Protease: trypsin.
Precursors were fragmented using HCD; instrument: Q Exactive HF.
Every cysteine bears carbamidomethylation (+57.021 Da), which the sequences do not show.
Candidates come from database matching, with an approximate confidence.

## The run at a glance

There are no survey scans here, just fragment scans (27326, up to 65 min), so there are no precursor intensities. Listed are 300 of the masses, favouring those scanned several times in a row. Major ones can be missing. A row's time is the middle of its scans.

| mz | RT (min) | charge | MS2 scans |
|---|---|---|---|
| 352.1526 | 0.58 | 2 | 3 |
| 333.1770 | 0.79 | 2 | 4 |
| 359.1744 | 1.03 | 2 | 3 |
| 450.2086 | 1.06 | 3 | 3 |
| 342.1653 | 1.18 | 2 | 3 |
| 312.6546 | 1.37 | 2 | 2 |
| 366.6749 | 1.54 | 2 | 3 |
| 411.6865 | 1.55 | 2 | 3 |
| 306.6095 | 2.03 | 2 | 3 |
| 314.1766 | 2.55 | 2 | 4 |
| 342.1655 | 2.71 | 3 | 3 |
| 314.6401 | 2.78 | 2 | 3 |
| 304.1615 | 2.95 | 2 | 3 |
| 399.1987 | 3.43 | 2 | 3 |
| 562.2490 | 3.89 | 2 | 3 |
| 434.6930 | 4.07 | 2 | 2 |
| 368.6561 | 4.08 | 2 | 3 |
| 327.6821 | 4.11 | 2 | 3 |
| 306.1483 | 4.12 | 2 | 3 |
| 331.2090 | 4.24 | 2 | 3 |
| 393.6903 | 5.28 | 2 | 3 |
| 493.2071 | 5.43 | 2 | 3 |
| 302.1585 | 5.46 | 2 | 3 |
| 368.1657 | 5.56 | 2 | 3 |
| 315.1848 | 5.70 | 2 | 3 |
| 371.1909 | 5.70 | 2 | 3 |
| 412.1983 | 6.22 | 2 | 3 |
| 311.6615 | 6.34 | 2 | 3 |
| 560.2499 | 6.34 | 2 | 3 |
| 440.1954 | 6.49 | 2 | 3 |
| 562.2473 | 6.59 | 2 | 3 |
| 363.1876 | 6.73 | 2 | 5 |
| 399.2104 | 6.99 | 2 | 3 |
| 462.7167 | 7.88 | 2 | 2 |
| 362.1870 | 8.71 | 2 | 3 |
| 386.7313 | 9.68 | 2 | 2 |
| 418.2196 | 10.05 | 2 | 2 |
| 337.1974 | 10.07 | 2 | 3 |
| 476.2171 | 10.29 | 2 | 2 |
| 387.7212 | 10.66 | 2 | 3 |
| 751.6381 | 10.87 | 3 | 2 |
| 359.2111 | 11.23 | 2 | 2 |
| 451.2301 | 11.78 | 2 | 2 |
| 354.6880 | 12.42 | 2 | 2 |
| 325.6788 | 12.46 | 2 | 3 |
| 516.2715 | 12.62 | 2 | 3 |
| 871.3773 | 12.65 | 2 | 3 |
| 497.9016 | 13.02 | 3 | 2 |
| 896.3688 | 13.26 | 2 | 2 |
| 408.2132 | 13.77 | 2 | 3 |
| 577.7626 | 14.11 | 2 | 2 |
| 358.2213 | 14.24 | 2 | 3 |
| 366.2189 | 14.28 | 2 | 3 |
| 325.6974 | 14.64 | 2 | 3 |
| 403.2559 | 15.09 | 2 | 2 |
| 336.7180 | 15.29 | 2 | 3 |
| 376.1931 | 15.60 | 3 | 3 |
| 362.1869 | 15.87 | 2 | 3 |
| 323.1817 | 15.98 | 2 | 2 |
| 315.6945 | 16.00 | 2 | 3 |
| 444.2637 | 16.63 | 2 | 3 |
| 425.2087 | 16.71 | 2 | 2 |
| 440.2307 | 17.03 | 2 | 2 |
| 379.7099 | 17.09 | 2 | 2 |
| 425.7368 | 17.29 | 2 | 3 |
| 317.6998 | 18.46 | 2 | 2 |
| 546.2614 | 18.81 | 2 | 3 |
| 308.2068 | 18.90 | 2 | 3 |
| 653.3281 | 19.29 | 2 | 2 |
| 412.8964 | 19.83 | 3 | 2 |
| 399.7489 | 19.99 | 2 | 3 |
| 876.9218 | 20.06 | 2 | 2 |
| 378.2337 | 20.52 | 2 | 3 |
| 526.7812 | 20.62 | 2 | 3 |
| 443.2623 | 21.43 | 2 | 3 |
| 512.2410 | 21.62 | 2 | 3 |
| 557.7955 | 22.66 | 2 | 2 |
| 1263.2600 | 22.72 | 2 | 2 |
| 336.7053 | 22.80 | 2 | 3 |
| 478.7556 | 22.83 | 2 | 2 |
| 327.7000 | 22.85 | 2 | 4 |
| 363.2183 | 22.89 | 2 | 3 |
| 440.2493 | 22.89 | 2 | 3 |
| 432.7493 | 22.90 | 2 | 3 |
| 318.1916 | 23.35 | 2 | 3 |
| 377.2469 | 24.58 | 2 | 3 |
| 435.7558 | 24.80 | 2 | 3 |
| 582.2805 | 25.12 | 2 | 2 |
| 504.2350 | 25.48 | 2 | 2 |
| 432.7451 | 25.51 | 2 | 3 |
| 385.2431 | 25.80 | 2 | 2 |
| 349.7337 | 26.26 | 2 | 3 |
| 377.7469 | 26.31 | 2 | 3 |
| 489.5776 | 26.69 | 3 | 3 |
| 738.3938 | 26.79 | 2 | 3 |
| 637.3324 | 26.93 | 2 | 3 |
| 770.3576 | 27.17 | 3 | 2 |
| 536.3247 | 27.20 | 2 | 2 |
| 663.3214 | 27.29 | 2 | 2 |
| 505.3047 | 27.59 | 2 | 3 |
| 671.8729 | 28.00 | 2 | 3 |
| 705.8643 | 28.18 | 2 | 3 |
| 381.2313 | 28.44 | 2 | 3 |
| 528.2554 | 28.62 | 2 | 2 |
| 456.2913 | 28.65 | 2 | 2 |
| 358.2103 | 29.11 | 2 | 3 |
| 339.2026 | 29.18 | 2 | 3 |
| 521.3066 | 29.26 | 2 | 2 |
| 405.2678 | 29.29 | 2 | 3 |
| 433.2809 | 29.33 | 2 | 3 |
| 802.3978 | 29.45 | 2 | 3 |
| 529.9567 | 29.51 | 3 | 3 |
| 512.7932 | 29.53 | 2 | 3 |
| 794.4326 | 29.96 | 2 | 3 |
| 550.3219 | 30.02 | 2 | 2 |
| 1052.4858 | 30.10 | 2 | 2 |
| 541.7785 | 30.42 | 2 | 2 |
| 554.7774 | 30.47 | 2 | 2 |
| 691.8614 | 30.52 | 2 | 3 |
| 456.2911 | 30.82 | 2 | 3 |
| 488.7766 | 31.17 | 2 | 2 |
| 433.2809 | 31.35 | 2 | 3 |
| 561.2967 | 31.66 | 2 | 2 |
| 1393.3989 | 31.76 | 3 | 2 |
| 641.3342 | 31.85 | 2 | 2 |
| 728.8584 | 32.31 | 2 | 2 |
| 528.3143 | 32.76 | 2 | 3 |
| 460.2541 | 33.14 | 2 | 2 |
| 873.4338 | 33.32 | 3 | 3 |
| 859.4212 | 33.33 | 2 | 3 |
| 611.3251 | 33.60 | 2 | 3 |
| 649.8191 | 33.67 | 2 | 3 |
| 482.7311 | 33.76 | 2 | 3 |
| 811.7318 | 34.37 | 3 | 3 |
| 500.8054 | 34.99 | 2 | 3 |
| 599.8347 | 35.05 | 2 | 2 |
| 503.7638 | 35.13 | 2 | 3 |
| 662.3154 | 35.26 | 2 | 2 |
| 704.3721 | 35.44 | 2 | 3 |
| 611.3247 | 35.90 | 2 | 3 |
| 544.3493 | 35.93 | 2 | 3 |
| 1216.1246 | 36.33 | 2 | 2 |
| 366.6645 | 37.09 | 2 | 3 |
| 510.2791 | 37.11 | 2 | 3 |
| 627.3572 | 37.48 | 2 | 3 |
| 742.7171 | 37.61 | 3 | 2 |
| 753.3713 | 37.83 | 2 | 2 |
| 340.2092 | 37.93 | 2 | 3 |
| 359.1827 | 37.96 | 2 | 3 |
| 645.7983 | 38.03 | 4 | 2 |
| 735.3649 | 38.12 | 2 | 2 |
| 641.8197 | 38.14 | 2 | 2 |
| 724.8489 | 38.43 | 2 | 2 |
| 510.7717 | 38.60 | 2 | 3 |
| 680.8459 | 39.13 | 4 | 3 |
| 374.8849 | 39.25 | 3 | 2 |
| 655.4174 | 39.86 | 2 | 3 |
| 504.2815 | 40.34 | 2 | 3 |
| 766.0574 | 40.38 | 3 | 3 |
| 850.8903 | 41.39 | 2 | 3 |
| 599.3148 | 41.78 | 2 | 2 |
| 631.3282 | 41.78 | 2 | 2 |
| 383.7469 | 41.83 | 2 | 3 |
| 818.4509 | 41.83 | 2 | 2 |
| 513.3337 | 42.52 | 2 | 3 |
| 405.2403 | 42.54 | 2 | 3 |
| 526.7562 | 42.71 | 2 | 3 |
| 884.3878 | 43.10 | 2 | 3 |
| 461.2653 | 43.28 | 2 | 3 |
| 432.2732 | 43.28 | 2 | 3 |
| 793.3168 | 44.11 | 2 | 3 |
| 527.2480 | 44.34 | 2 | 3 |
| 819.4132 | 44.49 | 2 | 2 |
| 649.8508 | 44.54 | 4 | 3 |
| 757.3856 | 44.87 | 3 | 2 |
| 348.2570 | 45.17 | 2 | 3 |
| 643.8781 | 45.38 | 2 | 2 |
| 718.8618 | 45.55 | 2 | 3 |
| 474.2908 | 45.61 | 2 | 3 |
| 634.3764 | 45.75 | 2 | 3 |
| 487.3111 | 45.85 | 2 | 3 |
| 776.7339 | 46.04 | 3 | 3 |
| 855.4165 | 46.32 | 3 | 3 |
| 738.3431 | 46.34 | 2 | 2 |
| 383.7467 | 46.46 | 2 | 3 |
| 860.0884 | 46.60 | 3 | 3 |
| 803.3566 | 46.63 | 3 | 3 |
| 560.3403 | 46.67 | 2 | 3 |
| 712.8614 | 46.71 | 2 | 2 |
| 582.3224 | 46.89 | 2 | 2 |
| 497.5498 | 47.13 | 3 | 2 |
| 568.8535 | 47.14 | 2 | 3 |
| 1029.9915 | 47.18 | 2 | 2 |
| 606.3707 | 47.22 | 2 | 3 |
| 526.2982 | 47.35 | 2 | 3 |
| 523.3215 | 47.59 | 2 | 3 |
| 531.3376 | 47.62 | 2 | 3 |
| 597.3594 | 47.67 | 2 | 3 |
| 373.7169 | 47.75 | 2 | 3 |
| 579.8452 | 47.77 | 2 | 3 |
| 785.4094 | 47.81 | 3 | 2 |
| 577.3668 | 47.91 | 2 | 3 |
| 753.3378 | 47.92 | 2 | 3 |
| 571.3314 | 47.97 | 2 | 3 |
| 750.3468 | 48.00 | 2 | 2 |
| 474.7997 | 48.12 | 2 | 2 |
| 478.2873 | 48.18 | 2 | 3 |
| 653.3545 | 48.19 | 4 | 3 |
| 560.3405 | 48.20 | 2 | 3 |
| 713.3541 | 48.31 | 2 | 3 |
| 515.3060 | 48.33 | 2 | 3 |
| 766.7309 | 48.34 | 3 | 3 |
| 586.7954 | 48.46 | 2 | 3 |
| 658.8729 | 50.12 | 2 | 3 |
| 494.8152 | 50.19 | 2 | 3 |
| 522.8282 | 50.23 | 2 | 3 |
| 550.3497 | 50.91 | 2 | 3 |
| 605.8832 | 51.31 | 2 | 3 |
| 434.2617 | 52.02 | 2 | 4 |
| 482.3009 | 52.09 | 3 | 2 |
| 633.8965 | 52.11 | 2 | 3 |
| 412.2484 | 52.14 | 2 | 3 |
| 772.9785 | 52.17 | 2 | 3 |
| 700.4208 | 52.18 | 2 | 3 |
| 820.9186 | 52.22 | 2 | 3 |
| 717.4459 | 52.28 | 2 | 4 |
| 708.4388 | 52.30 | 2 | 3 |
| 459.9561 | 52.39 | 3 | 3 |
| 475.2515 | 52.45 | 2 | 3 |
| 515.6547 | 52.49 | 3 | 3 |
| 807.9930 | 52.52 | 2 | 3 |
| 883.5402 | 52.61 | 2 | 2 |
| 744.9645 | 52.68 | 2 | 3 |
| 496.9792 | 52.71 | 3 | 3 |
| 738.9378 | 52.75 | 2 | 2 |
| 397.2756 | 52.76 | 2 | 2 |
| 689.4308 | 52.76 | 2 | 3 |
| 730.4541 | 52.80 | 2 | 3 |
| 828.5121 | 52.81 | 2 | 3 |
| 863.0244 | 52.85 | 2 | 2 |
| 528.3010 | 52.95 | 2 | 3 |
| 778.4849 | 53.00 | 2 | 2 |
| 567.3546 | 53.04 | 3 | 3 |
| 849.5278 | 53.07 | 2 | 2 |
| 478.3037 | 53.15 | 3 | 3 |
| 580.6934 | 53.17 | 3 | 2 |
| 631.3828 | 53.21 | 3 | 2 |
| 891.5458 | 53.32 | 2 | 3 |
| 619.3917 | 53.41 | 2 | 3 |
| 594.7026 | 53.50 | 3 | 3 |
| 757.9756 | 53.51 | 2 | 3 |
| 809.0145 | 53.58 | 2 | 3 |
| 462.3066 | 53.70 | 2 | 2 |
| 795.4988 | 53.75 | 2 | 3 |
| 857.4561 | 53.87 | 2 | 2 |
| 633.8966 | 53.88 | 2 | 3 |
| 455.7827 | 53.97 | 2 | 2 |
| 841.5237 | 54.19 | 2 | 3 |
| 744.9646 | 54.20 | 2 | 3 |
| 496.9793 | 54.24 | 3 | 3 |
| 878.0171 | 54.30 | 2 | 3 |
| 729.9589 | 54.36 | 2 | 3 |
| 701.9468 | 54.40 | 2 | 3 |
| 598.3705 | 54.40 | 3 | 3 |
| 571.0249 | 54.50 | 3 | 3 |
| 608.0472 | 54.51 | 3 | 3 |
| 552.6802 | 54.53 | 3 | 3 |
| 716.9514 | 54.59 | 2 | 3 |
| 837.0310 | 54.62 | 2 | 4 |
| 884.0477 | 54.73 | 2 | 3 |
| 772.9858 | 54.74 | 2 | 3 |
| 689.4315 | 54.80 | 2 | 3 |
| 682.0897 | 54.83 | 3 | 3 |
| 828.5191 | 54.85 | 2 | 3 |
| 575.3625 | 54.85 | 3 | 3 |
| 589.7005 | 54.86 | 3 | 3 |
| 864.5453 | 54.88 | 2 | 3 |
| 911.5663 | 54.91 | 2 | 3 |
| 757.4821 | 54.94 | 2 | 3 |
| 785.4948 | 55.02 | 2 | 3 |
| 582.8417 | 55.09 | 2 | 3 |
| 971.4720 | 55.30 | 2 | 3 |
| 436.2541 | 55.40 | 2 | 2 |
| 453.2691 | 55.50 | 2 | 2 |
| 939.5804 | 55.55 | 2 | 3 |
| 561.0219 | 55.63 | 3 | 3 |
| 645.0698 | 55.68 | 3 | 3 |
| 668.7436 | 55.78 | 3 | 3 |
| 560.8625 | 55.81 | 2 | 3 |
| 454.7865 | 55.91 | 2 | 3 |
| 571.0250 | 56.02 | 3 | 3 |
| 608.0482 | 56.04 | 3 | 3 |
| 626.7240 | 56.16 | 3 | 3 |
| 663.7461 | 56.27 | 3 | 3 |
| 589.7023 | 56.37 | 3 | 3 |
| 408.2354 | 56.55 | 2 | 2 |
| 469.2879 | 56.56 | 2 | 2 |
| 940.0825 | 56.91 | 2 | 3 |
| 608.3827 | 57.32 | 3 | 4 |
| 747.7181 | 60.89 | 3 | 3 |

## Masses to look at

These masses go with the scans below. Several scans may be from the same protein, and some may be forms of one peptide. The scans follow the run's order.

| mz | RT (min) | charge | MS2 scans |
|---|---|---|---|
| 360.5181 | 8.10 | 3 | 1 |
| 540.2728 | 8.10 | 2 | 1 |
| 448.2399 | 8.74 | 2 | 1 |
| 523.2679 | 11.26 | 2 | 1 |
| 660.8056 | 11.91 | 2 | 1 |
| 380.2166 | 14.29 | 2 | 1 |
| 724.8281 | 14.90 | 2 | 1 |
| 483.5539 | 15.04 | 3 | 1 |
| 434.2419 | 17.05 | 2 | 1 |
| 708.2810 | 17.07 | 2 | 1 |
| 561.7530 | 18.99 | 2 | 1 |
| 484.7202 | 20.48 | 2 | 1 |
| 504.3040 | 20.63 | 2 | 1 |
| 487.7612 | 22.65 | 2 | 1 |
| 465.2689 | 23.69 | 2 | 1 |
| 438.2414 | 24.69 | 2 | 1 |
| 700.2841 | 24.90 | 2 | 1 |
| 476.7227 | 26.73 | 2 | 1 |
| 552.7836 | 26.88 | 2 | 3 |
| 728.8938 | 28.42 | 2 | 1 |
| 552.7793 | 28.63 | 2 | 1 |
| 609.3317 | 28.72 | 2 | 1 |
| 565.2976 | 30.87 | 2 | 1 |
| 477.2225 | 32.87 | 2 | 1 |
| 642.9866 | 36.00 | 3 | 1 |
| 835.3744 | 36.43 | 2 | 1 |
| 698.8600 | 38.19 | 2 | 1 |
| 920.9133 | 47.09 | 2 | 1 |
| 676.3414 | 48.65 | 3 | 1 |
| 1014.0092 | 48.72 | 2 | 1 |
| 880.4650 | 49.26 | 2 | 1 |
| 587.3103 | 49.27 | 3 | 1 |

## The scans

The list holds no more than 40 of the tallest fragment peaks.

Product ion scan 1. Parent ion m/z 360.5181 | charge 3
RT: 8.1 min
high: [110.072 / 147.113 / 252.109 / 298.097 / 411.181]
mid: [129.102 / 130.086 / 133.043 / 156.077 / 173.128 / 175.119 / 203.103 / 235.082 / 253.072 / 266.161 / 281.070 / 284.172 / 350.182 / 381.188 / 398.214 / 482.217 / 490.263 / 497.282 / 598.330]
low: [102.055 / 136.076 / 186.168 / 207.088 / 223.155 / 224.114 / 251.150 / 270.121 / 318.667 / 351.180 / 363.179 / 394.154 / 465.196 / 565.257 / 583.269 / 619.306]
Fragment annotation: y_1 (147.113) | y_2 (284.172) | y_3 (398.214) | y_4 (497.282) | y_5 (598.330) | b_2 (298.097) | b_3 (411.181) | b_4 (482.217) | b_5 (583.269) | y_1-H2O (129.102) | y_1-NH3 (130.086) | y_2-H2O (266.161) | y_3-NH3 (381.188) | b_5-H2O (565.257) | a_1 (133.043) | internal HI-CO (223.155) | internal NH-CO (224.114) | internal HI (251.150) | internal NH (252.109) | internal VNH (351.180) | immonium H (110.072)
What it could be:
1. CHIATVNHK | 0.99

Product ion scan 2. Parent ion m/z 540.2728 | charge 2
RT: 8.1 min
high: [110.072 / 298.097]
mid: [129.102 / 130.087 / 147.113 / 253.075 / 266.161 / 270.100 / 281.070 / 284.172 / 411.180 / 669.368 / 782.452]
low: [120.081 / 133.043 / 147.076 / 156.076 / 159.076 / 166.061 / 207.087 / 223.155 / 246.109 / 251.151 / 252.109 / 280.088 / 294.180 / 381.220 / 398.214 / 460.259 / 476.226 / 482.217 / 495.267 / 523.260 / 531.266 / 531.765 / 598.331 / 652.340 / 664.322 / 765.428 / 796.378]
The same neutral mass as scan 1, in a different charge state and at about the same time. The peaks in common include that scan's b_2, b_3, b_4, y_1, y_2, y_3 and y_5.
Fragment annotation: y_1 (147.113) | y_2 (284.172) | y_3 (398.214) | y_5 (598.331) | y_6 (669.368) | y_7 (782.452) | y_8^2+ (460.259) | b_2 (298.097) | b_3 (411.180) | b_4 (482.217) | b_7 (796.378) | y_1-H2O (129.102) | y_1-NH3 (130.087) | y_2-H2O (266.161) | y_6-NH3 (652.340) | y_7-NH3 (765.428) | b_2-H2O (280.088) | b_6-H2O (664.322) | a_1 (133.043) | a_2 (270.100) | precursor-H2O^2+ (531.266) | precursor-NH3^2+ (531.765) | internal HI-CO (223.155) | internal HI (251.151) | internal NH (252.109) | immonium H (110.072)
What it could be:
1. CHIATVNHK | 0.99

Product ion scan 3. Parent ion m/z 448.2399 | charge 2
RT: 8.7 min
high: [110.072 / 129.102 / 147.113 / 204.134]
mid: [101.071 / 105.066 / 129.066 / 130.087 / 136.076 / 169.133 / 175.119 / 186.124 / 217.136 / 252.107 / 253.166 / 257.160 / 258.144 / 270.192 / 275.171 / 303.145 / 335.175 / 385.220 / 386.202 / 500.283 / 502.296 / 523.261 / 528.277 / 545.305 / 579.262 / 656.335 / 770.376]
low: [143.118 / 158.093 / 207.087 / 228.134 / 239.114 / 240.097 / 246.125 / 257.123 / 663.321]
Fragment annotation: y_1 (147.113) | y_2 (204.134) | b_2 (252.107) | b_7 (579.262) | y_1-H2O (129.102) | y_1-NH3 (130.087) | y_2-H2O (186.124) | internal GIG (228.134) | immonium H (110.072)
What it could be:
1. HNGGGVGIGK | 0.75

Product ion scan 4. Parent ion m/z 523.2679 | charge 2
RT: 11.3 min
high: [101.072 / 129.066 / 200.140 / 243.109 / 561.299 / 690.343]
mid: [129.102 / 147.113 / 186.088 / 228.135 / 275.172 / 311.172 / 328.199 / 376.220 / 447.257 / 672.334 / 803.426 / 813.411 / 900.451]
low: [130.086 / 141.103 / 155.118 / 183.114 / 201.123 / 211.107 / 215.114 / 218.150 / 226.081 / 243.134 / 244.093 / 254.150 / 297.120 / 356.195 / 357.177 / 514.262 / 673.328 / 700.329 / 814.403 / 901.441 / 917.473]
Fragment annotation: y_1 (147.113) | y_2 (218.150) | y_3 (275.172) | y_4 (376.220) | y_5 (447.257) | y_6 (561.299) | y_7 (690.343) | y_8 (803.426) | y_9 (917.473) | b_2 (129.066) | b_3 (243.109) | b_4 (356.195) | y_1-H2O (129.102) | y_1-NH3 (130.086) | y_2-H2O (200.140) | y_2-NH3 (201.123) | y_7-H2O (672.334) | y_9-NH3 (900.451) | b_3-NH3 (226.081) | a_2 (101.072) | a_3 (215.114) | a_4 (328.199) | precursor-H2O^2+ (514.262) | internal AN (186.088) | internal NI (228.135) | internal IE (243.134) | internal EN (244.093) | internal NIE (357.177)
What it could be:
1. GANIENATGAK | 0.99

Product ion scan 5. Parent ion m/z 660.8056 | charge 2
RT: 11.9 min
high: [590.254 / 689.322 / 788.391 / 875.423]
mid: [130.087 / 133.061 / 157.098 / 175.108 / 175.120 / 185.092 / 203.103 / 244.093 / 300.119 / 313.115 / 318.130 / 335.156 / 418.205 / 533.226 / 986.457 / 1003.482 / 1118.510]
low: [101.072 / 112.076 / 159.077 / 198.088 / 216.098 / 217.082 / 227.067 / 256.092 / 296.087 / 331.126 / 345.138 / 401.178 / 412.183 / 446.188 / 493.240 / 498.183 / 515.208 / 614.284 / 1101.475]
Fragment annotation: y_1 (175.120) | y_3 (418.205) | y_5 (590.254) | y_6 (689.322) | y_8 (875.423) | y_9 (1003.482) | y_10 (1118.510) | b_2 (203.103) | b_3 (318.130) | b_4 (446.188) | b_5 (533.226) | y_3-NH3 (401.178) | y_9-NH3 (986.457) | y_9-H2O^2+ (493.240) | y_10-NH3 (1101.475) | b_2-H2O (185.092) | b_3-H2O (300.119) | b_5-H2O (515.208) | b_6-H2O (614.284) | a_2 (175.108) | internal VG (157.098) | internal QS-H2O (198.088) | internal QS (216.098) | internal TD (217.082) | internal DQ (244.093) | internal DQS-H2O (313.115) | internal DQS (331.126) | immonium Q (101.072)
What it could be:
1. TTDQSVVGDNER | 0.99

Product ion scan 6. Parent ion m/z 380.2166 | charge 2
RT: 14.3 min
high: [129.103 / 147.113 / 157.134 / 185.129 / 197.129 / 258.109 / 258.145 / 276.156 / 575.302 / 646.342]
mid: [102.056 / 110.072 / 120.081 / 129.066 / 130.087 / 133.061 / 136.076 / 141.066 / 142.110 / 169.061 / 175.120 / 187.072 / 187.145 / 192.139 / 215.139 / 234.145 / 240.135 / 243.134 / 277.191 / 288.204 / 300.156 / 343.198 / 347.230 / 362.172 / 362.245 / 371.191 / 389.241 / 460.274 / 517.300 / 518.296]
Fragment annotation: y_1 (147.113) | y_2 (276.156) | y_3 (389.241) | y_4 (460.274) | y_5 (575.302) | y_6 (646.342) | b_2 (185.129) | b_3 (300.156) | b_4 (371.191) | y_1-H2O (129.103) | y_1-NH3 (130.087) | y_2-H2O (258.145) | a_2 (157.134) | a_4 (343.198) | internal AD (187.072) | internal LE-CO (215.139) | internal LE (243.134) | internal ADA (258.109) | immonium E (102.056)
What it could be:
1. IADALEK | 0.99

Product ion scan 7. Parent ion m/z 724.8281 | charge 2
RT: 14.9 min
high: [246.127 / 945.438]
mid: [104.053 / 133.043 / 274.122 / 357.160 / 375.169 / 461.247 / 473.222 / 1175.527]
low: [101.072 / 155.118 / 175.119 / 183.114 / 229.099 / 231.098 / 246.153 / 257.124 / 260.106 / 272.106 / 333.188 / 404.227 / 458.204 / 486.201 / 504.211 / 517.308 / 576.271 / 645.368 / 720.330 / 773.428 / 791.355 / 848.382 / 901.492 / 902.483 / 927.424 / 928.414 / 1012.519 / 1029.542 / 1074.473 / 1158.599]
Fragment annotation: y_1 (175.119) | y_5 (461.247) | y_6 (576.271) | y_8 (720.330) | y_9 (791.355) | y_10 (848.382) | y_11 (945.438) | y_11^2+ (473.222) | y_12 (1074.473) | y_13 (1175.527) | b_2 (274.122) | b_3 (375.169) | b_4 (504.211) | y_11-H2O (927.424) | y_11-NH3 (928.414) | b_3-H2O (357.160) | b_4-H2O (486.201) | a_1 (133.043) | a_2 (246.127) | internal TE (231.098)
What it could be:
1. CLTEPGAGSDASAGR | 0.99

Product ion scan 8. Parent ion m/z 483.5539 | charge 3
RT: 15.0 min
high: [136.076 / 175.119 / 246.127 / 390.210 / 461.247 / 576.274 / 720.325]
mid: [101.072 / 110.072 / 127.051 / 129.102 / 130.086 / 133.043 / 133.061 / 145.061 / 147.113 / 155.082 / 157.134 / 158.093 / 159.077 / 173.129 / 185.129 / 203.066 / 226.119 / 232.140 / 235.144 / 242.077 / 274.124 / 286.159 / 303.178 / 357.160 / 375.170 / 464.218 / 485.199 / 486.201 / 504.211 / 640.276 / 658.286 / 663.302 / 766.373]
Same neutral mass as scan 7, in a different charge state and at about the same time. The peaks in common include that scan's b_2, b_3, b_4, y_1, y_5, y_6 and y_8.
Fragment annotation: y_1 (175.119) | y_2 (232.140) | y_3 (303.178) | y_4 (390.210) | y_5 (461.247) | y_6 (576.274) | y_7 (663.302) | y_8 (720.325) | b_2 (274.124) | b_3 (375.170) | b_4 (504.211) | b_6 (658.286) | y_1-NH3 (158.093) | y_11-H2O^2+ (464.218) | b_3-H2O (357.160) | b_4-H2O (486.201) | b_6-H2O (640.276) | a_1 (133.043) | a_2 (246.127) | internal GS-H2O (127.051) | internal GS (145.061) | internal PG (155.082) | internal AS (159.077) | internal SD (203.066) | internal PGA (226.119) | internal PGAGSD (485.199)
What it could be:
1. CLTEPGAGSDASAGR | 0.99

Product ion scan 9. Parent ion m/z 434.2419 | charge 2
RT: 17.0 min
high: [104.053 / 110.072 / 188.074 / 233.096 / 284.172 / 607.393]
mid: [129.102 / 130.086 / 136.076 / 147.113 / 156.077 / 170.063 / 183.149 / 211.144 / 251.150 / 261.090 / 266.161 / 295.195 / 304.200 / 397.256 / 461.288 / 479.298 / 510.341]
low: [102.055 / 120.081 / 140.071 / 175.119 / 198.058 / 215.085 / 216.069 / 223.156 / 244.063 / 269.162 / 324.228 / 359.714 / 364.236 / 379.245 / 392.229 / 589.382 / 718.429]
Fragment annotation: y_1 (147.113) | y_2 (284.172) | y_3 (397.256) | y_4 (510.341) | y_5 (607.393) | y_5^2+ (304.200) | b_2 (261.090) | y_1-H2O (129.102) | y_1-NH3 (130.086) | y_2-H2O (266.161) | y_3-H2O (379.245) | y_6-H2O (718.429) | y_6-H2O^2+ (359.714) | a_2 (233.096) | internal PL-CO (183.149) | internal PL (211.144) | internal LH-CO (223.156) | internal LH (251.150) | internal PLL (324.228) | internal LLH (364.236) | internal PLLH (461.288) | immonium E (102.055) | immonium M (104.053) | immonium H (110.072)
What it could be:
1. MEPLLHK | 0.99

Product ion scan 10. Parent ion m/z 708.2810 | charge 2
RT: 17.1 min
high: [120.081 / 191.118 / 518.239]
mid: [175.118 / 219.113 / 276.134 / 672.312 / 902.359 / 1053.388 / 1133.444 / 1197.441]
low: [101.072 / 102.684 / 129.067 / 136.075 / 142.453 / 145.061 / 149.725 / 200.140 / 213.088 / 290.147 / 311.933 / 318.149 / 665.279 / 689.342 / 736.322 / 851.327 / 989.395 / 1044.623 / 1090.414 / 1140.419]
Fragment annotation: y_1 (175.118) | y_2 (290.147) | y_4 (518.239) | y_5 (665.279) | y_6 (736.322) | y_7 (851.327) | y_9 (1053.388) | y_10 (1140.419) | y_11 (1197.441) | b_2 (219.113) | b_3 (276.134) | y_6-CH4SO (672.312) | y_8-CH4SO (902.359) | y_9-CH4SO (989.395) | y_11-CH4SO (1133.444) | a_2 (191.118) | internal AG-CO (101.072) | internal AG (129.067) | internal GS (145.061) | immonium F (120.081)
What it could be:
1. FAGSSDDAM[+15.9949]PMDR | 0.98

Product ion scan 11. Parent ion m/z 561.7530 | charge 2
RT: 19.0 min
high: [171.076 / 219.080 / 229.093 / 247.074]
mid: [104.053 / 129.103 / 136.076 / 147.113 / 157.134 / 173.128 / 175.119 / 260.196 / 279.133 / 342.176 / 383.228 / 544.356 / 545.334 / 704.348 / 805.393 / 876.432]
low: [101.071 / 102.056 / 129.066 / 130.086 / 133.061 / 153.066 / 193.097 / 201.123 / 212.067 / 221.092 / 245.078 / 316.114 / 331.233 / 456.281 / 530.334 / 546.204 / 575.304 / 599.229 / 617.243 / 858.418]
Fragment annotation: y_1 (147.113) | y_2 (260.196) | y_3 (331.233) | y_5 (575.304) | y_6 (704.348) | y_7 (805.393) | y_8 (876.432) | b_2 (247.074) | y_1-H2O (129.103) | y_1-NH3 (130.086) | y_8-H2O (858.418) | a_2 (219.080) | internal DEA (316.114) | immonium E (102.056) | immonium M (104.053)
What it could be:
1. DMATEDEAIK | 0.99

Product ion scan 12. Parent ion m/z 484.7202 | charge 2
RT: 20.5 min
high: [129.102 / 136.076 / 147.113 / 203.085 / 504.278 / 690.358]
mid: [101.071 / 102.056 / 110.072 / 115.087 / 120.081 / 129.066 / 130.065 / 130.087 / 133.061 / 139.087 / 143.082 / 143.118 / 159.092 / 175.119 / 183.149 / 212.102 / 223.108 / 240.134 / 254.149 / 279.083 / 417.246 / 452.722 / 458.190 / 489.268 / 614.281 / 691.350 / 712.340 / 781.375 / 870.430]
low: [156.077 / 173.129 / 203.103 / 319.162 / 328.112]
Fragment annotation: y_1 (147.113) | y_5 (417.246) | y_6 (504.278) | y_7 (690.358) | b_2 (279.083) | y_1-H2O (129.102) | y_1-NH3 (130.087) | precursor-CH4SO^2+ (452.722) | immonium W (159.092)
What it could be:
1. M[+15.9949]MWSGGGVK | 0.60
2. MM[+15.9949]WSGGGVK | 0.40

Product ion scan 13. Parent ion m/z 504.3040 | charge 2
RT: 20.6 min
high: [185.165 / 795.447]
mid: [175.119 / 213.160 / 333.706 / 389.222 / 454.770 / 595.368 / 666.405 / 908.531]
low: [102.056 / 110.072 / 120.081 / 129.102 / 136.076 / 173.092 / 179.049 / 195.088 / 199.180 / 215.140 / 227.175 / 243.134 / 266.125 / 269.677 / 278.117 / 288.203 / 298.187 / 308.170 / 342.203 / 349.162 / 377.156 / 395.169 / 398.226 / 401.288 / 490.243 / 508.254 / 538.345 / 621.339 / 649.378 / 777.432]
Fragment annotation: y_1 (175.119) | y_2 (288.203) | y_3 (401.288) | y_4 (538.345) | y_4^2+ (269.677) | y_5 (595.368) | y_5^2+ (298.187) | y_6 (666.405) | y_6^2+ (333.706) | y_7 (795.447) | y_7^2+ (398.226) | y_8 (908.531) | y_8^2+ (454.770) | b_2 (213.160) | b_3 (342.203) | y_6-NH3 (649.378) | y_7-H2O (777.432) | y_7-H2O^2+ (389.222) | a_2 (185.165) | internal GH (195.088) | internal IL-CO (199.180) | internal IE-CO (215.140) | internal IL (227.175) | internal IE (243.134) | internal AGH (266.125) | internal GHI (308.170) | internal EAGH (395.169) | immonium E (102.056) | immonium H (110.072)
What it could be:
1. VIEAGHILR | 0.99

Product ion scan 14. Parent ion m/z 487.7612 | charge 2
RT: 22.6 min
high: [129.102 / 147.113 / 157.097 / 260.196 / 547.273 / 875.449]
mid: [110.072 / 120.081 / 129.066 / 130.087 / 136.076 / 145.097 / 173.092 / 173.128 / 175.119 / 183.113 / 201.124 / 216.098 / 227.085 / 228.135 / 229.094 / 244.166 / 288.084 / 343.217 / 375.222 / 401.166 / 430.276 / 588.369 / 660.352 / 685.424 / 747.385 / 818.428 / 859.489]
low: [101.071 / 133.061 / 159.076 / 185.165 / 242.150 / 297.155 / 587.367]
Fragment annotation: y_1 (147.113) | y_2 (260.196) | y_3 (375.222) | y_5 (547.273) | y_6 (660.352) | y_7 (747.385) | y_8 (818.428) | y_9 (875.449) | b_2 (157.097) | b_3 (228.135) | y_1-NH3 (130.087) | b_4-H2O (297.155) | a_2 (129.102) | internal GA-CO (101.071) | internal GA (129.066) | internal AS (159.076) | internal SI-CO (173.128) | internal SI-H2O (183.113) | internal SI (201.124) | internal GAS (216.098) | internal GDD (288.084) | internal IGDD (401.166)
What it could be:
1. VGASIGDDLK | 0.99

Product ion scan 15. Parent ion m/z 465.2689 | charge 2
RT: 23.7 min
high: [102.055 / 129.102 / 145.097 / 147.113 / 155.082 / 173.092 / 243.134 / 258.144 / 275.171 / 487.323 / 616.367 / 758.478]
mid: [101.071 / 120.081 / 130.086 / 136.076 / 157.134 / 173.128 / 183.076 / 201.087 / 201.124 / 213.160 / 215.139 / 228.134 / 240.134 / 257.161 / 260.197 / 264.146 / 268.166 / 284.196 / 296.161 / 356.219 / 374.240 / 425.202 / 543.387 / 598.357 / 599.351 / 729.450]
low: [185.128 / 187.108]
Fragment annotation: y_1 (147.113) | y_2 (275.171) | y_3 (374.240) | y_4 (487.323) | y_5 (616.367) | y_6 (729.450) | b_2 (201.087) | y_1-H2O (129.102) | y_1-NH3 (130.086) | y_2-H2O (257.161) | y_2-NH3 (258.144) | y_5-H2O (598.357) | b_2-H2O (183.076) | b_3-H2O (296.161) | b_4-H2O (425.202) | a_1 (102.055) | a_2 (173.092) | internal AL-CO (157.134) | internal AL (185.128) | internal LV (213.160) | internal LE-CO (215.139) | internal VQ (228.134) | internal LE (243.134) | internal LEL (356.219) | immonium Q (101.071)
What it could be:
1. EALELVQK | 0.99

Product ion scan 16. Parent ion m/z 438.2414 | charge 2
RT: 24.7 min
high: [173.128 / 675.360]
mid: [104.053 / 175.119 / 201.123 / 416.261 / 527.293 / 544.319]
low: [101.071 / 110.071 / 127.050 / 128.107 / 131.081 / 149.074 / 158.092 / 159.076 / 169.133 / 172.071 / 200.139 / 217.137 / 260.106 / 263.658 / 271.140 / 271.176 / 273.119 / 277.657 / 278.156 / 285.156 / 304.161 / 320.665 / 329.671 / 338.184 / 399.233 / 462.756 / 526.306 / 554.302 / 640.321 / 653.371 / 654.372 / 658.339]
Fragment annotation: y_1 (175.119) | y_4 (416.261) | y_5 (544.319) | y_6 (675.360) | y_6^2+ (338.184) | b_2 (201.123) | y_1-NH3 (158.092) | y_2-NH3 (271.176) | y_4-NH3 (399.233) | y_5-NH3 (527.293) | y_6-NH3 (658.339) | y_6-NH3^2+ (329.671) | a_2 (173.128) | internal MQ (260.106) | immonium Q (101.071) | immonium M (104.053)
What it could be:
1. SLMQGALR | 0.99

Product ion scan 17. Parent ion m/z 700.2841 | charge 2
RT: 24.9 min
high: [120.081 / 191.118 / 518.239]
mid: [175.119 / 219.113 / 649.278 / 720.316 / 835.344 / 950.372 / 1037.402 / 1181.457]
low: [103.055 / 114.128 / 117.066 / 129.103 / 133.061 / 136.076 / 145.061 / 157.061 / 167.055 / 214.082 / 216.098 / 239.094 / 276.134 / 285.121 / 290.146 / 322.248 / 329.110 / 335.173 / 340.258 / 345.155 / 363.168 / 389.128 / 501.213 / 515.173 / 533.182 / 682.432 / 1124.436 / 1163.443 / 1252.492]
Against scan 10, the neutral mass is about 15.99 Da lighter. The peaks in common include scan 10's b_2, b_3, y_1, y_2 and y_4. Moved by the same mass: scan 10's y_5 to 649.278, y_6 to 720.316, y_7 to 835.344, y_9 to 1037.402, y_10 to 1124.436.
Fragment annotation: y_1 (175.119) | y_2 (290.146) | y_4 (518.239) | y_5 (649.278) | y_6 (720.316) | y_7 (835.344) | y_8 (950.372) | y_9 (1037.402) | y_10 (1124.436) | y_11 (1181.457) | y_12 (1252.492) | b_2 (219.113) | b_3 (276.134) | b_4 (363.168) | y_4-NH3 (501.213) | y_11-H2O (1163.443) | b_4-H2O (345.155) | a_2 (191.118) | a_4 (335.173) | internal GS-CO (117.066) | internal GS (145.061) | internal AGS (216.098) | internal SDDA (389.128) | immonium F (120.081)
What it could be:
1. FAGSSDDAMPMDR | 0.99

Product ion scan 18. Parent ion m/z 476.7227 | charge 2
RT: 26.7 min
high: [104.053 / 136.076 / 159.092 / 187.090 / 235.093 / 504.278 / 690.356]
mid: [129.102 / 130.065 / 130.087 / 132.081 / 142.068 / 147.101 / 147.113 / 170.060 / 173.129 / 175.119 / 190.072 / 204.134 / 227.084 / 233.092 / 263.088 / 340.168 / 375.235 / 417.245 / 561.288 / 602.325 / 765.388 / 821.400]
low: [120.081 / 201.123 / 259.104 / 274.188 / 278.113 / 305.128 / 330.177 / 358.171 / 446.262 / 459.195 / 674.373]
Fragment annotation: y_1 (147.113) | y_5 (417.245) | y_6 (504.278) | y_7 (690.356) | y_8 (821.400) | b_2 (263.088) | y_1-H2O (129.102) | y_1-NH3 (130.087) | a_2 (235.093) | internal SGGG (259.104) | immonium M (104.053) | immonium W (159.092)
What it could be:
1. MMWSGGGVK | 0.99

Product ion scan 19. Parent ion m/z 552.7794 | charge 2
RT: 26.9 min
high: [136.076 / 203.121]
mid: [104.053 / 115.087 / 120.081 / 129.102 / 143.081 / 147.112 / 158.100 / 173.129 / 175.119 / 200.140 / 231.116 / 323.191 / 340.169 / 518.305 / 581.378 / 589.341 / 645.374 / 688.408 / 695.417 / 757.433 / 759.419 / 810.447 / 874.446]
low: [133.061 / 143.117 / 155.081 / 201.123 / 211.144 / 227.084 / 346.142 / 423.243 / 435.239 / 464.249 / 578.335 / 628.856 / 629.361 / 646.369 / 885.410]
Fragment annotation: y_1 (175.119) | y_3 (435.239) | y_5 (645.374) | y_5^2+ (323.191) | y_6 (759.419) | y_7 (874.446) | b_2 (231.116) | b_3 (346.142) | y_5-CH4SO (581.378) | y_6-CH4SO (695.417) | y_7-CH4SO (810.447) | a_2 (203.121) | immonium M (104.053)
What it could be:
1. MVDNPIIM[+15.9949]R | 0.99

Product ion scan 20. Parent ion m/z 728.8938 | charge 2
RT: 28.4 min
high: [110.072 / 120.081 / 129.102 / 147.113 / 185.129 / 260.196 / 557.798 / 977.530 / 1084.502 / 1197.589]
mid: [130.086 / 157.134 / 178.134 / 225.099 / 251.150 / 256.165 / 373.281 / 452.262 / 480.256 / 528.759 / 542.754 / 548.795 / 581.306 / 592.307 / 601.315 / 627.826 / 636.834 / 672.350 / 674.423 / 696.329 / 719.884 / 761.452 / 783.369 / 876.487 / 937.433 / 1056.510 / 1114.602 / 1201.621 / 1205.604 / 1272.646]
Fragment annotation: y_1 (147.113) | y_2 (260.196) | y_3 (373.281) | y_6 (674.423) | y_7 (761.452) | y_8 (876.487) | y_9 (977.530) | y_10^2+ (557.798) | y_11 (1201.621) | y_11^2+ (601.315) | y_12 (1272.646) | y_12^2+ (636.834) | y_13^2+ (672.350) | b_2 (185.129) | b_3 (256.165) | b_5 (480.256) | b_6 (581.306) | b_7 (696.329) | b_8 (783.369) | b_10 (937.433) | b_11 (1084.502) | b_11^2+ (542.754) | b_12 (1197.589) | y_1-H2O (129.102) | y_1-NH3 (130.086) | y_10-H2O^2+ (548.795) | y_11-H2O^2+ (592.307) | y_12-H2O^2+ (627.826) | a_2 (157.134) | a_5 (452.262) | a_11 (1056.510) | precursor-H2O^2+ (719.884) | internal SH (225.099) | immonium H (110.072) | immonium F (120.081)
What it could be:
1. IAASHTDSPGFLIK | 0.99

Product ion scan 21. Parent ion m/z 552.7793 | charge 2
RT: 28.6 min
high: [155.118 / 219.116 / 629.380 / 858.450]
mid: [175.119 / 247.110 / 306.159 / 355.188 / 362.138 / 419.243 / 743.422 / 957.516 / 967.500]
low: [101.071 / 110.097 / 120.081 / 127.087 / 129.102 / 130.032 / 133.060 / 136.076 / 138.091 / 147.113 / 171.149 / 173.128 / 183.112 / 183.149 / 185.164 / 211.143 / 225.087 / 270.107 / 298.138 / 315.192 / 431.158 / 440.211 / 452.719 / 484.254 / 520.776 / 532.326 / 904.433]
Fragment annotation: y_1 (175.119) | y_2 (306.159) | y_3 (419.243) | y_4 (532.326) | y_5 (629.380) | y_5^2+ (315.192) | y_6 (743.422) | y_7 (858.450) | y_8 (957.516) | b_2 (247.110) | b_3 (362.138) | b_2-CH4SO (183.112) | b_3-CH4SO (298.138) | a_2 (219.116) | precursor-CH4SO^2+ (520.776) | internal PI-CO (183.149) | internal PI (211.143) | internal DNPI (440.211)
What it could be:
1. M[+15.9949]VDNPIIMR | 0.99

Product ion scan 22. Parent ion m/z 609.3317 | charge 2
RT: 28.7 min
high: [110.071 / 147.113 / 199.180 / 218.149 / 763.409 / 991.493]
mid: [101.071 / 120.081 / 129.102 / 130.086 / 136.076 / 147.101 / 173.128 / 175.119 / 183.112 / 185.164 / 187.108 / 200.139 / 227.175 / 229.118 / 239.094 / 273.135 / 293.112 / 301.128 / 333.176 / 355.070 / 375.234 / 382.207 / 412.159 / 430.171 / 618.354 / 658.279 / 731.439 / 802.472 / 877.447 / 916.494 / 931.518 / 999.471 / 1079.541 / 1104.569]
Fragment annotation: y_1 (175.119) | y_3 (375.234) | y_6 (763.409) | y_6^2+ (382.207) | y_7 (877.447) | y_8 (991.493) | y_9 (1104.569) | b_2 (227.175) | a_2 (199.180) | immonium Q (101.071) | immonium Y (136.076)
What it could be:
1. ILNNPYQSIR | 0.85

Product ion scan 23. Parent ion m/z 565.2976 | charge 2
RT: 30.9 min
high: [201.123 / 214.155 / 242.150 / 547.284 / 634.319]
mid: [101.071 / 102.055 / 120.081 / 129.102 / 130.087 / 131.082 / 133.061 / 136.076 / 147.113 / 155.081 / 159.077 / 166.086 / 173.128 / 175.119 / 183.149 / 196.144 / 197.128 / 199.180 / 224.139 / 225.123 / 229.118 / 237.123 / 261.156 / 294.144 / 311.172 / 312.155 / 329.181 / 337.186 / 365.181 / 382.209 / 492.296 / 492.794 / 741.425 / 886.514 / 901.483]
Fragment annotation: y_1 (147.113) | y_2 (261.156) | y_5 (634.319) | y_8 (901.483) | b_2 (229.118) | y_1-H2O (129.102) | y_1-NH3 (130.087) | b_4-H2O (365.181) | a_2 (201.123) | immonium E (102.055) | immonium F (120.081)
What it could be:
1. VEGPIPFENK | 0.90

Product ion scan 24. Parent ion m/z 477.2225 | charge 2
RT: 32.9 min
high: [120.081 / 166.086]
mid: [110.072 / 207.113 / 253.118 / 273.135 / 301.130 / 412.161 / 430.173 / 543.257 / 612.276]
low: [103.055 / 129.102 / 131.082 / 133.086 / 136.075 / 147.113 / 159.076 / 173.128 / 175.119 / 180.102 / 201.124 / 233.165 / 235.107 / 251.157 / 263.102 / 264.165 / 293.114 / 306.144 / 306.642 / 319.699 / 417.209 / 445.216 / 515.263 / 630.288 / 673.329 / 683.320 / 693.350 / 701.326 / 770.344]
Fragment annotation: y_1 (166.086) | y_2 (253.118) | b_2 (301.130) | b_3 (430.173) | b_4 (543.257) | b_5 (630.288) | b_6 (701.326) | y_2-H2O (235.107) | y_3-H2O (306.144) | b_3-H2O (412.161) | b_5-H2O (612.276) | b_5-H2O^2+ (306.642) | b_6-H2O (683.320) | b_7-H2O (770.344) | a_2 (273.135) | a_4 (515.263) | a_6 (673.329) | internal SA-CO (131.082) | internal SA (159.076) | internal IS-CO (173.128) | internal IS (201.124) | internal YE (293.114) | immonium H (110.072) | immonium F (120.081) | immonium Y (136.075)
What it could be:
1. HYEISASF | 0.99

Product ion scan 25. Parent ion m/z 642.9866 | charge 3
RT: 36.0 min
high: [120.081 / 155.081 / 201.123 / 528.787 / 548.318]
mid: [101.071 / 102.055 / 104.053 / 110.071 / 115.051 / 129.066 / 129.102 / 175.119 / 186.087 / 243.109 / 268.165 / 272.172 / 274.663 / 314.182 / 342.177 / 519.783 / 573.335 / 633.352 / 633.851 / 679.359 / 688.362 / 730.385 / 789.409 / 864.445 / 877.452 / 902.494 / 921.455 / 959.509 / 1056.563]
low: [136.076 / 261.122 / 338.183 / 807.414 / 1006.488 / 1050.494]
Fragment annotation: y_1 (175.119) | y_2 (338.183) | y_4 (548.318) | y_4^2+ (274.663) | y_5 (679.359) | y_6 (807.414) | y_7 (864.445) | y_8 (921.455) | y_9 (1050.494) | b_2 (129.066) | b_3 (186.087) | b_4 (243.109) | b_5 (342.177) | b_8 (730.385) | b_9 (877.452) | b_10 (1006.488) | a_2 (101.071) | a_5 (314.182) | internal GG (115.051) | internal PY (261.122) | immonium E (102.055) | immonium M (104.053) | immonium F (120.081) | immonium Y (136.076)
What it could be:
1. AGGGVKPYFEGGQMPIYR | 0.99

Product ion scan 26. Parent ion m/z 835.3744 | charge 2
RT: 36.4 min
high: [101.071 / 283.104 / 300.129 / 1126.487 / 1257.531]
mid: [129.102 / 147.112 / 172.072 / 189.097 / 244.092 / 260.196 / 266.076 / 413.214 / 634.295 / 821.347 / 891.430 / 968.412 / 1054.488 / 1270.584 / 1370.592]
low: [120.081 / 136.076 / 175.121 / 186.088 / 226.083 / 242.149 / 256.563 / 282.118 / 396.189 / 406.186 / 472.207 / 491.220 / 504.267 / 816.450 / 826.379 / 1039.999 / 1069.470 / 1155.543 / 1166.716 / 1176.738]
Fragment annotation: y_1 (147.112) | y_2 (260.196) | y_4 (504.267) | y_7 (821.347) | y_8 (968.412) | y_9 (1069.470) | y_10 (1126.487) | y_11 (1257.531) | y_12 (1370.592) | b_2 (172.072) | b_3 (300.129) | b_4 (413.214) | y_1-H2O (129.102) | b_3-H2O (282.118) | b_3-NH3 (283.104) | b_4-NH3 (396.189) | precursor-H2O^2+ (826.379) | internal GQ (186.088) | internal QL (242.149) | immonium Q (101.071) | immonium F (120.081)
What it could be:
1. NGQLMGTFSDDEDLK | 0.99

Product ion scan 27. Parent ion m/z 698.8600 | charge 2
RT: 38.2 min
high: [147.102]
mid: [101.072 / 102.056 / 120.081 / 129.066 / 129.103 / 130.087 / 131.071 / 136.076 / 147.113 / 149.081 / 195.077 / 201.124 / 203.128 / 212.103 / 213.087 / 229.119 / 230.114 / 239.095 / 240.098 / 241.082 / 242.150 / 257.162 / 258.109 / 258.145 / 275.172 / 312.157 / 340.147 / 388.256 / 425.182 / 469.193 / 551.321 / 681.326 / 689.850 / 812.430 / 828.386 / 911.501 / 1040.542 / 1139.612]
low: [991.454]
Fragment annotation: y_1 (147.113) | y_2 (275.172) | y_3 (388.256) | y_4 (551.321) | y_6 (812.430) | y_7 (911.501) | y_8 (1040.542) | y_9 (1139.612) | b_2 (258.109) | y_1-H2O (129.103) | y_1-NH3 (130.087) | y_2-H2O (257.162) | y_2-NH3 (258.145) | b_2-H2O (240.098) | b_2-NH3 (241.082) | b_3-NH3 (340.147) | b_4-NH3 (469.193) | b_6-H2O (681.326) | b_7-H2O (828.386) | b_8-H2O (991.454) | a_1 (101.072) | a_2 (230.114) | precursor-H2O^2+ (689.850) | internal EV-CO (201.124) | internal EV (229.119) | internal LQ (242.150) | internal NFY (425.182) | immonium E (102.056) | immonium F (120.081) | immonium Y (136.076)
What it could be:
1. QEVEVNFYLQK | 0.99

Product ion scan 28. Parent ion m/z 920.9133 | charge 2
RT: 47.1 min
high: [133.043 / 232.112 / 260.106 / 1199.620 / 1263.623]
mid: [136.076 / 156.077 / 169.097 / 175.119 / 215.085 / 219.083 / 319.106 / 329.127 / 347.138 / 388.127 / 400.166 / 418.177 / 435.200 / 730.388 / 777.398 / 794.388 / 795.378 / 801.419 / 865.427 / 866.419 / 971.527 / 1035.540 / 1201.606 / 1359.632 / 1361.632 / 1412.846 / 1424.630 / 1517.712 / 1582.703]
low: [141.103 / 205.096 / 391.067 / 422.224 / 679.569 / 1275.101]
Fragment annotation: y_1 (175.119) | y_6 (794.388) | y_7 (865.427) | y_9 (1035.540) | y_11 (1263.623) | b_2 (260.106) | b_3 (347.138) | b_4 (418.177) | y_6-CH4SO (730.388) | y_9-CH4SO (971.527) | y_11-CH4SO (1199.620) | b_3-H2O (329.127) | b_4-H2O (400.166) | a_1 (133.043) | a_2 (232.112) | internal AP-CO (141.103) | internal AP (169.097) | internal SAC (319.106)
What it could be:
1. CVSACPMGLAPLM[+15.9949]FDR | 0.99

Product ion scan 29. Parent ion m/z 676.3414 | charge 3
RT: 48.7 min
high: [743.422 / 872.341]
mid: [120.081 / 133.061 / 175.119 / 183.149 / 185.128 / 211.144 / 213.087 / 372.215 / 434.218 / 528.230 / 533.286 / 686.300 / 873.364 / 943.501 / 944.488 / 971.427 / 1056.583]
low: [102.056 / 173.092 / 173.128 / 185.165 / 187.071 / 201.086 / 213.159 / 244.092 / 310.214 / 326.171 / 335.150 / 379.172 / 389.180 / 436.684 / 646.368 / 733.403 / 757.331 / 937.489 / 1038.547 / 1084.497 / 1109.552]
Fragment annotation: y_1 (175.119) | y_2 (335.150) | y_3 (434.218) | y_4 (533.286) | y_5 (646.368) | y_6 (743.422) | y_6^2+ (372.215) | y_8 (943.501) | y_9 (1056.583) | b_2 (213.087) | b_3 (326.171) | b_5 (528.230) | b_7 (686.300) | b_8 (757.331) | b_10 (971.427) | internal AE-CO (173.092) | internal PI-CO (183.149) | internal LA (185.128) | internal VL-CO (185.165) | internal AD (187.071) | internal AE (201.086) | internal PI (211.144) | internal VL (213.159) | internal PIV (310.214) | immonium E (102.056)
What it could be:
1. PDISDSAADVLAEPIVVCR | 0.99

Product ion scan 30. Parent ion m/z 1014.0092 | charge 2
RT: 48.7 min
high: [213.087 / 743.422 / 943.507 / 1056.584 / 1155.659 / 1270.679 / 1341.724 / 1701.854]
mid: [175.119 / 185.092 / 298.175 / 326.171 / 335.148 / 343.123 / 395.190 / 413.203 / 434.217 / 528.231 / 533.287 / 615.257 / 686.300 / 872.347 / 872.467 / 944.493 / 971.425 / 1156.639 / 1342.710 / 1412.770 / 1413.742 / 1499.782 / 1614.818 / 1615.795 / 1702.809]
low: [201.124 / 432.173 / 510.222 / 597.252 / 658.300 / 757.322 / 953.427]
Same neutral mass as scan 29, at another charge and at about the same time. Recurring here: scan 29's b_10, y_1, y_2, y_3, y_4, y_6, y_8 and y_9.
Fragment annotation: y_1 (175.119) | y_2 (335.148) | y_3 (434.217) | y_4 (533.287) | y_6 (743.422) | y_7 (872.467) | y_8 (943.507) | y_9 (1056.584) | y_10 (1155.659) | y_11 (1270.679) | y_12 (1341.724) | y_13 (1412.770) | y_14 (1499.782) | y_15 (1614.818) | y_16 (1701.854) | b_2 (213.087) | b_3 (326.171) | b_4 (413.203) | b_5 (528.231) | b_6 (615.257) | b_7 (686.300) | b_10 (971.425) | b_4-H2O (395.190) | b_5-H2O (510.222) | b_6-H2O (597.252) | b_10-H2O (953.427) | a_2 (185.092) | a_3 (298.175) | a_7 (658.300) | internal IS (201.124)
What it could be:
1. PDISDSAADVLAEPIVVCR | 0.99

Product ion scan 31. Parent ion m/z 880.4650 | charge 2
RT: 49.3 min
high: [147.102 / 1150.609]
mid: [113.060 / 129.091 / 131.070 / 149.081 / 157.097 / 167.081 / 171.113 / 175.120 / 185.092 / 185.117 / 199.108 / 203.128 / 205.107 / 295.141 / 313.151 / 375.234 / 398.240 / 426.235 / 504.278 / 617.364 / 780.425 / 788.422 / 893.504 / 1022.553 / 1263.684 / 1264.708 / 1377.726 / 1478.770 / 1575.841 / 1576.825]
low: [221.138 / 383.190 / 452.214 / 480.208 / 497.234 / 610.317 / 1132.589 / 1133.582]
Fragment annotation: y_1 (175.120) | y_3 (375.234) | y_4 (504.278) | y_5 (617.364) | y_6 (780.425) | y_7 (893.504) | y_8 (1022.553) | y_9 (1150.609) | y_10 (1263.684) | y_11 (1377.726) | y_12 (1478.770) | y_13 (1575.841) | y_13^2+ (788.422) | b_2 (185.092) | b_4 (383.190) | b_5 (497.234) | b_6 (610.317) | y_9-H2O (1132.589) | y_9-NH3 (1133.582) | b_2-H2O (167.081) | b_5-NH3 (480.208) | a_2 (157.097) | internal PT-CO (171.113) | internal PT (199.108) | internal PTN-H2O (295.141) | internal PTN (313.151) | internal PTNI (426.235)
What it could be:
1. PSPTNIQELYLESLR | 0.99

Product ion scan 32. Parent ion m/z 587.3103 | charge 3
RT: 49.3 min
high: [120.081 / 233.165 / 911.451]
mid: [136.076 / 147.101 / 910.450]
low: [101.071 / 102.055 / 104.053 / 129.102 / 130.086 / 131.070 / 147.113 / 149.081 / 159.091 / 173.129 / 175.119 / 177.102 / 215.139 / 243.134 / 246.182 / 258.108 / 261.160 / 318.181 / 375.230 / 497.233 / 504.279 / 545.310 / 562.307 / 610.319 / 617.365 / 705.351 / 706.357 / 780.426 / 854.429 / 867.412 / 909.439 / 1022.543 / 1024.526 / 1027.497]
The same neutral mass as scan 31, at another charge and at about the same time. Shared peaks include scan 31's b_5, b_6, y_1, y_3, y_4, y_5, y_6 and y_8.
Fragment annotation: y_1 (175.119) | y_3 (375.230) | y_4 (504.279) | y_5 (617.365) | y_6 (780.426) | y_8 (1022.543) | b_5 (497.233) | b_6 (610.319) | b_8 (867.412) | immonium Q (101.071) | immonium E (102.055) | immonium Y (136.076)
What it could be:
1. PSPTNIQELYLESLR | 0.95

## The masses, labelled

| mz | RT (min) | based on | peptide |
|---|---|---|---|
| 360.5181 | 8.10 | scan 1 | CHIATVNHK |
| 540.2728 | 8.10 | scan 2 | CHIATVNHK |
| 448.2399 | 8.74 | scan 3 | HNGGGVGIGK (uncertain) |
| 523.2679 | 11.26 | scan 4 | GANIENATGAK |
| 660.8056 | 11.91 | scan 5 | TTDQSVVGDNER |
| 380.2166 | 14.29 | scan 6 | IADALEK |
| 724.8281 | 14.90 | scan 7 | CLTEPGAGSDASAGR |
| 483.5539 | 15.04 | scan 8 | CLTEPGAGSDASAGR |
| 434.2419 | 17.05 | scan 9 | MEPLLHK |
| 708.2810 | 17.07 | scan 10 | FAGSSDDAM[+15.9949]PMDR |
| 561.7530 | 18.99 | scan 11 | DMATEDEAIK |
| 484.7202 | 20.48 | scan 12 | M[+15.9949]MWSGGGVK (site uncertain) |
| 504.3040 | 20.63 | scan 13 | VIEAGHILR |
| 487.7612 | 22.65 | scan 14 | VGASIGDDLK |
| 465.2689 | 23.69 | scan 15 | EALELVQK |
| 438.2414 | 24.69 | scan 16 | SLMQGALR |
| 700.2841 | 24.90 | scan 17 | FAGSSDDAMPMDR |
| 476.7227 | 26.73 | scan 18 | MMWSGGGVK |
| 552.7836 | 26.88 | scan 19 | MVDNPIIM[+15.9949]R |
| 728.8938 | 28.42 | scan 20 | IAASHTDSPGFLIK |
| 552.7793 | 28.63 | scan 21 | M[+15.9949]VDNPIIMR |
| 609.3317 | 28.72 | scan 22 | ILNNPYQSIR |
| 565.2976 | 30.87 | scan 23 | VEGPIPFENK |
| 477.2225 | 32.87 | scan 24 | HYEISASF |
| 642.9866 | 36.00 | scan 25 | AGGGVKPYFEGGQMPIYR |
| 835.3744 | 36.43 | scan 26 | NGQLMGTFSDDEDLK |
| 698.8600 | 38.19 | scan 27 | QEVEVNFYLQK |
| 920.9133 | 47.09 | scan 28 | CVSACPMGLAPLM[+15.9949]FDR |
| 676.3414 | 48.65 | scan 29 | PDISDSAADVLAEPIVVCR |
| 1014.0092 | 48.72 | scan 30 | PDISDSAADVLAEPIVVCR |
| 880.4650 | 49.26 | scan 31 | PSPTNIQELYLESLR |
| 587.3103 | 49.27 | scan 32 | PSPTNIQELYLESLR |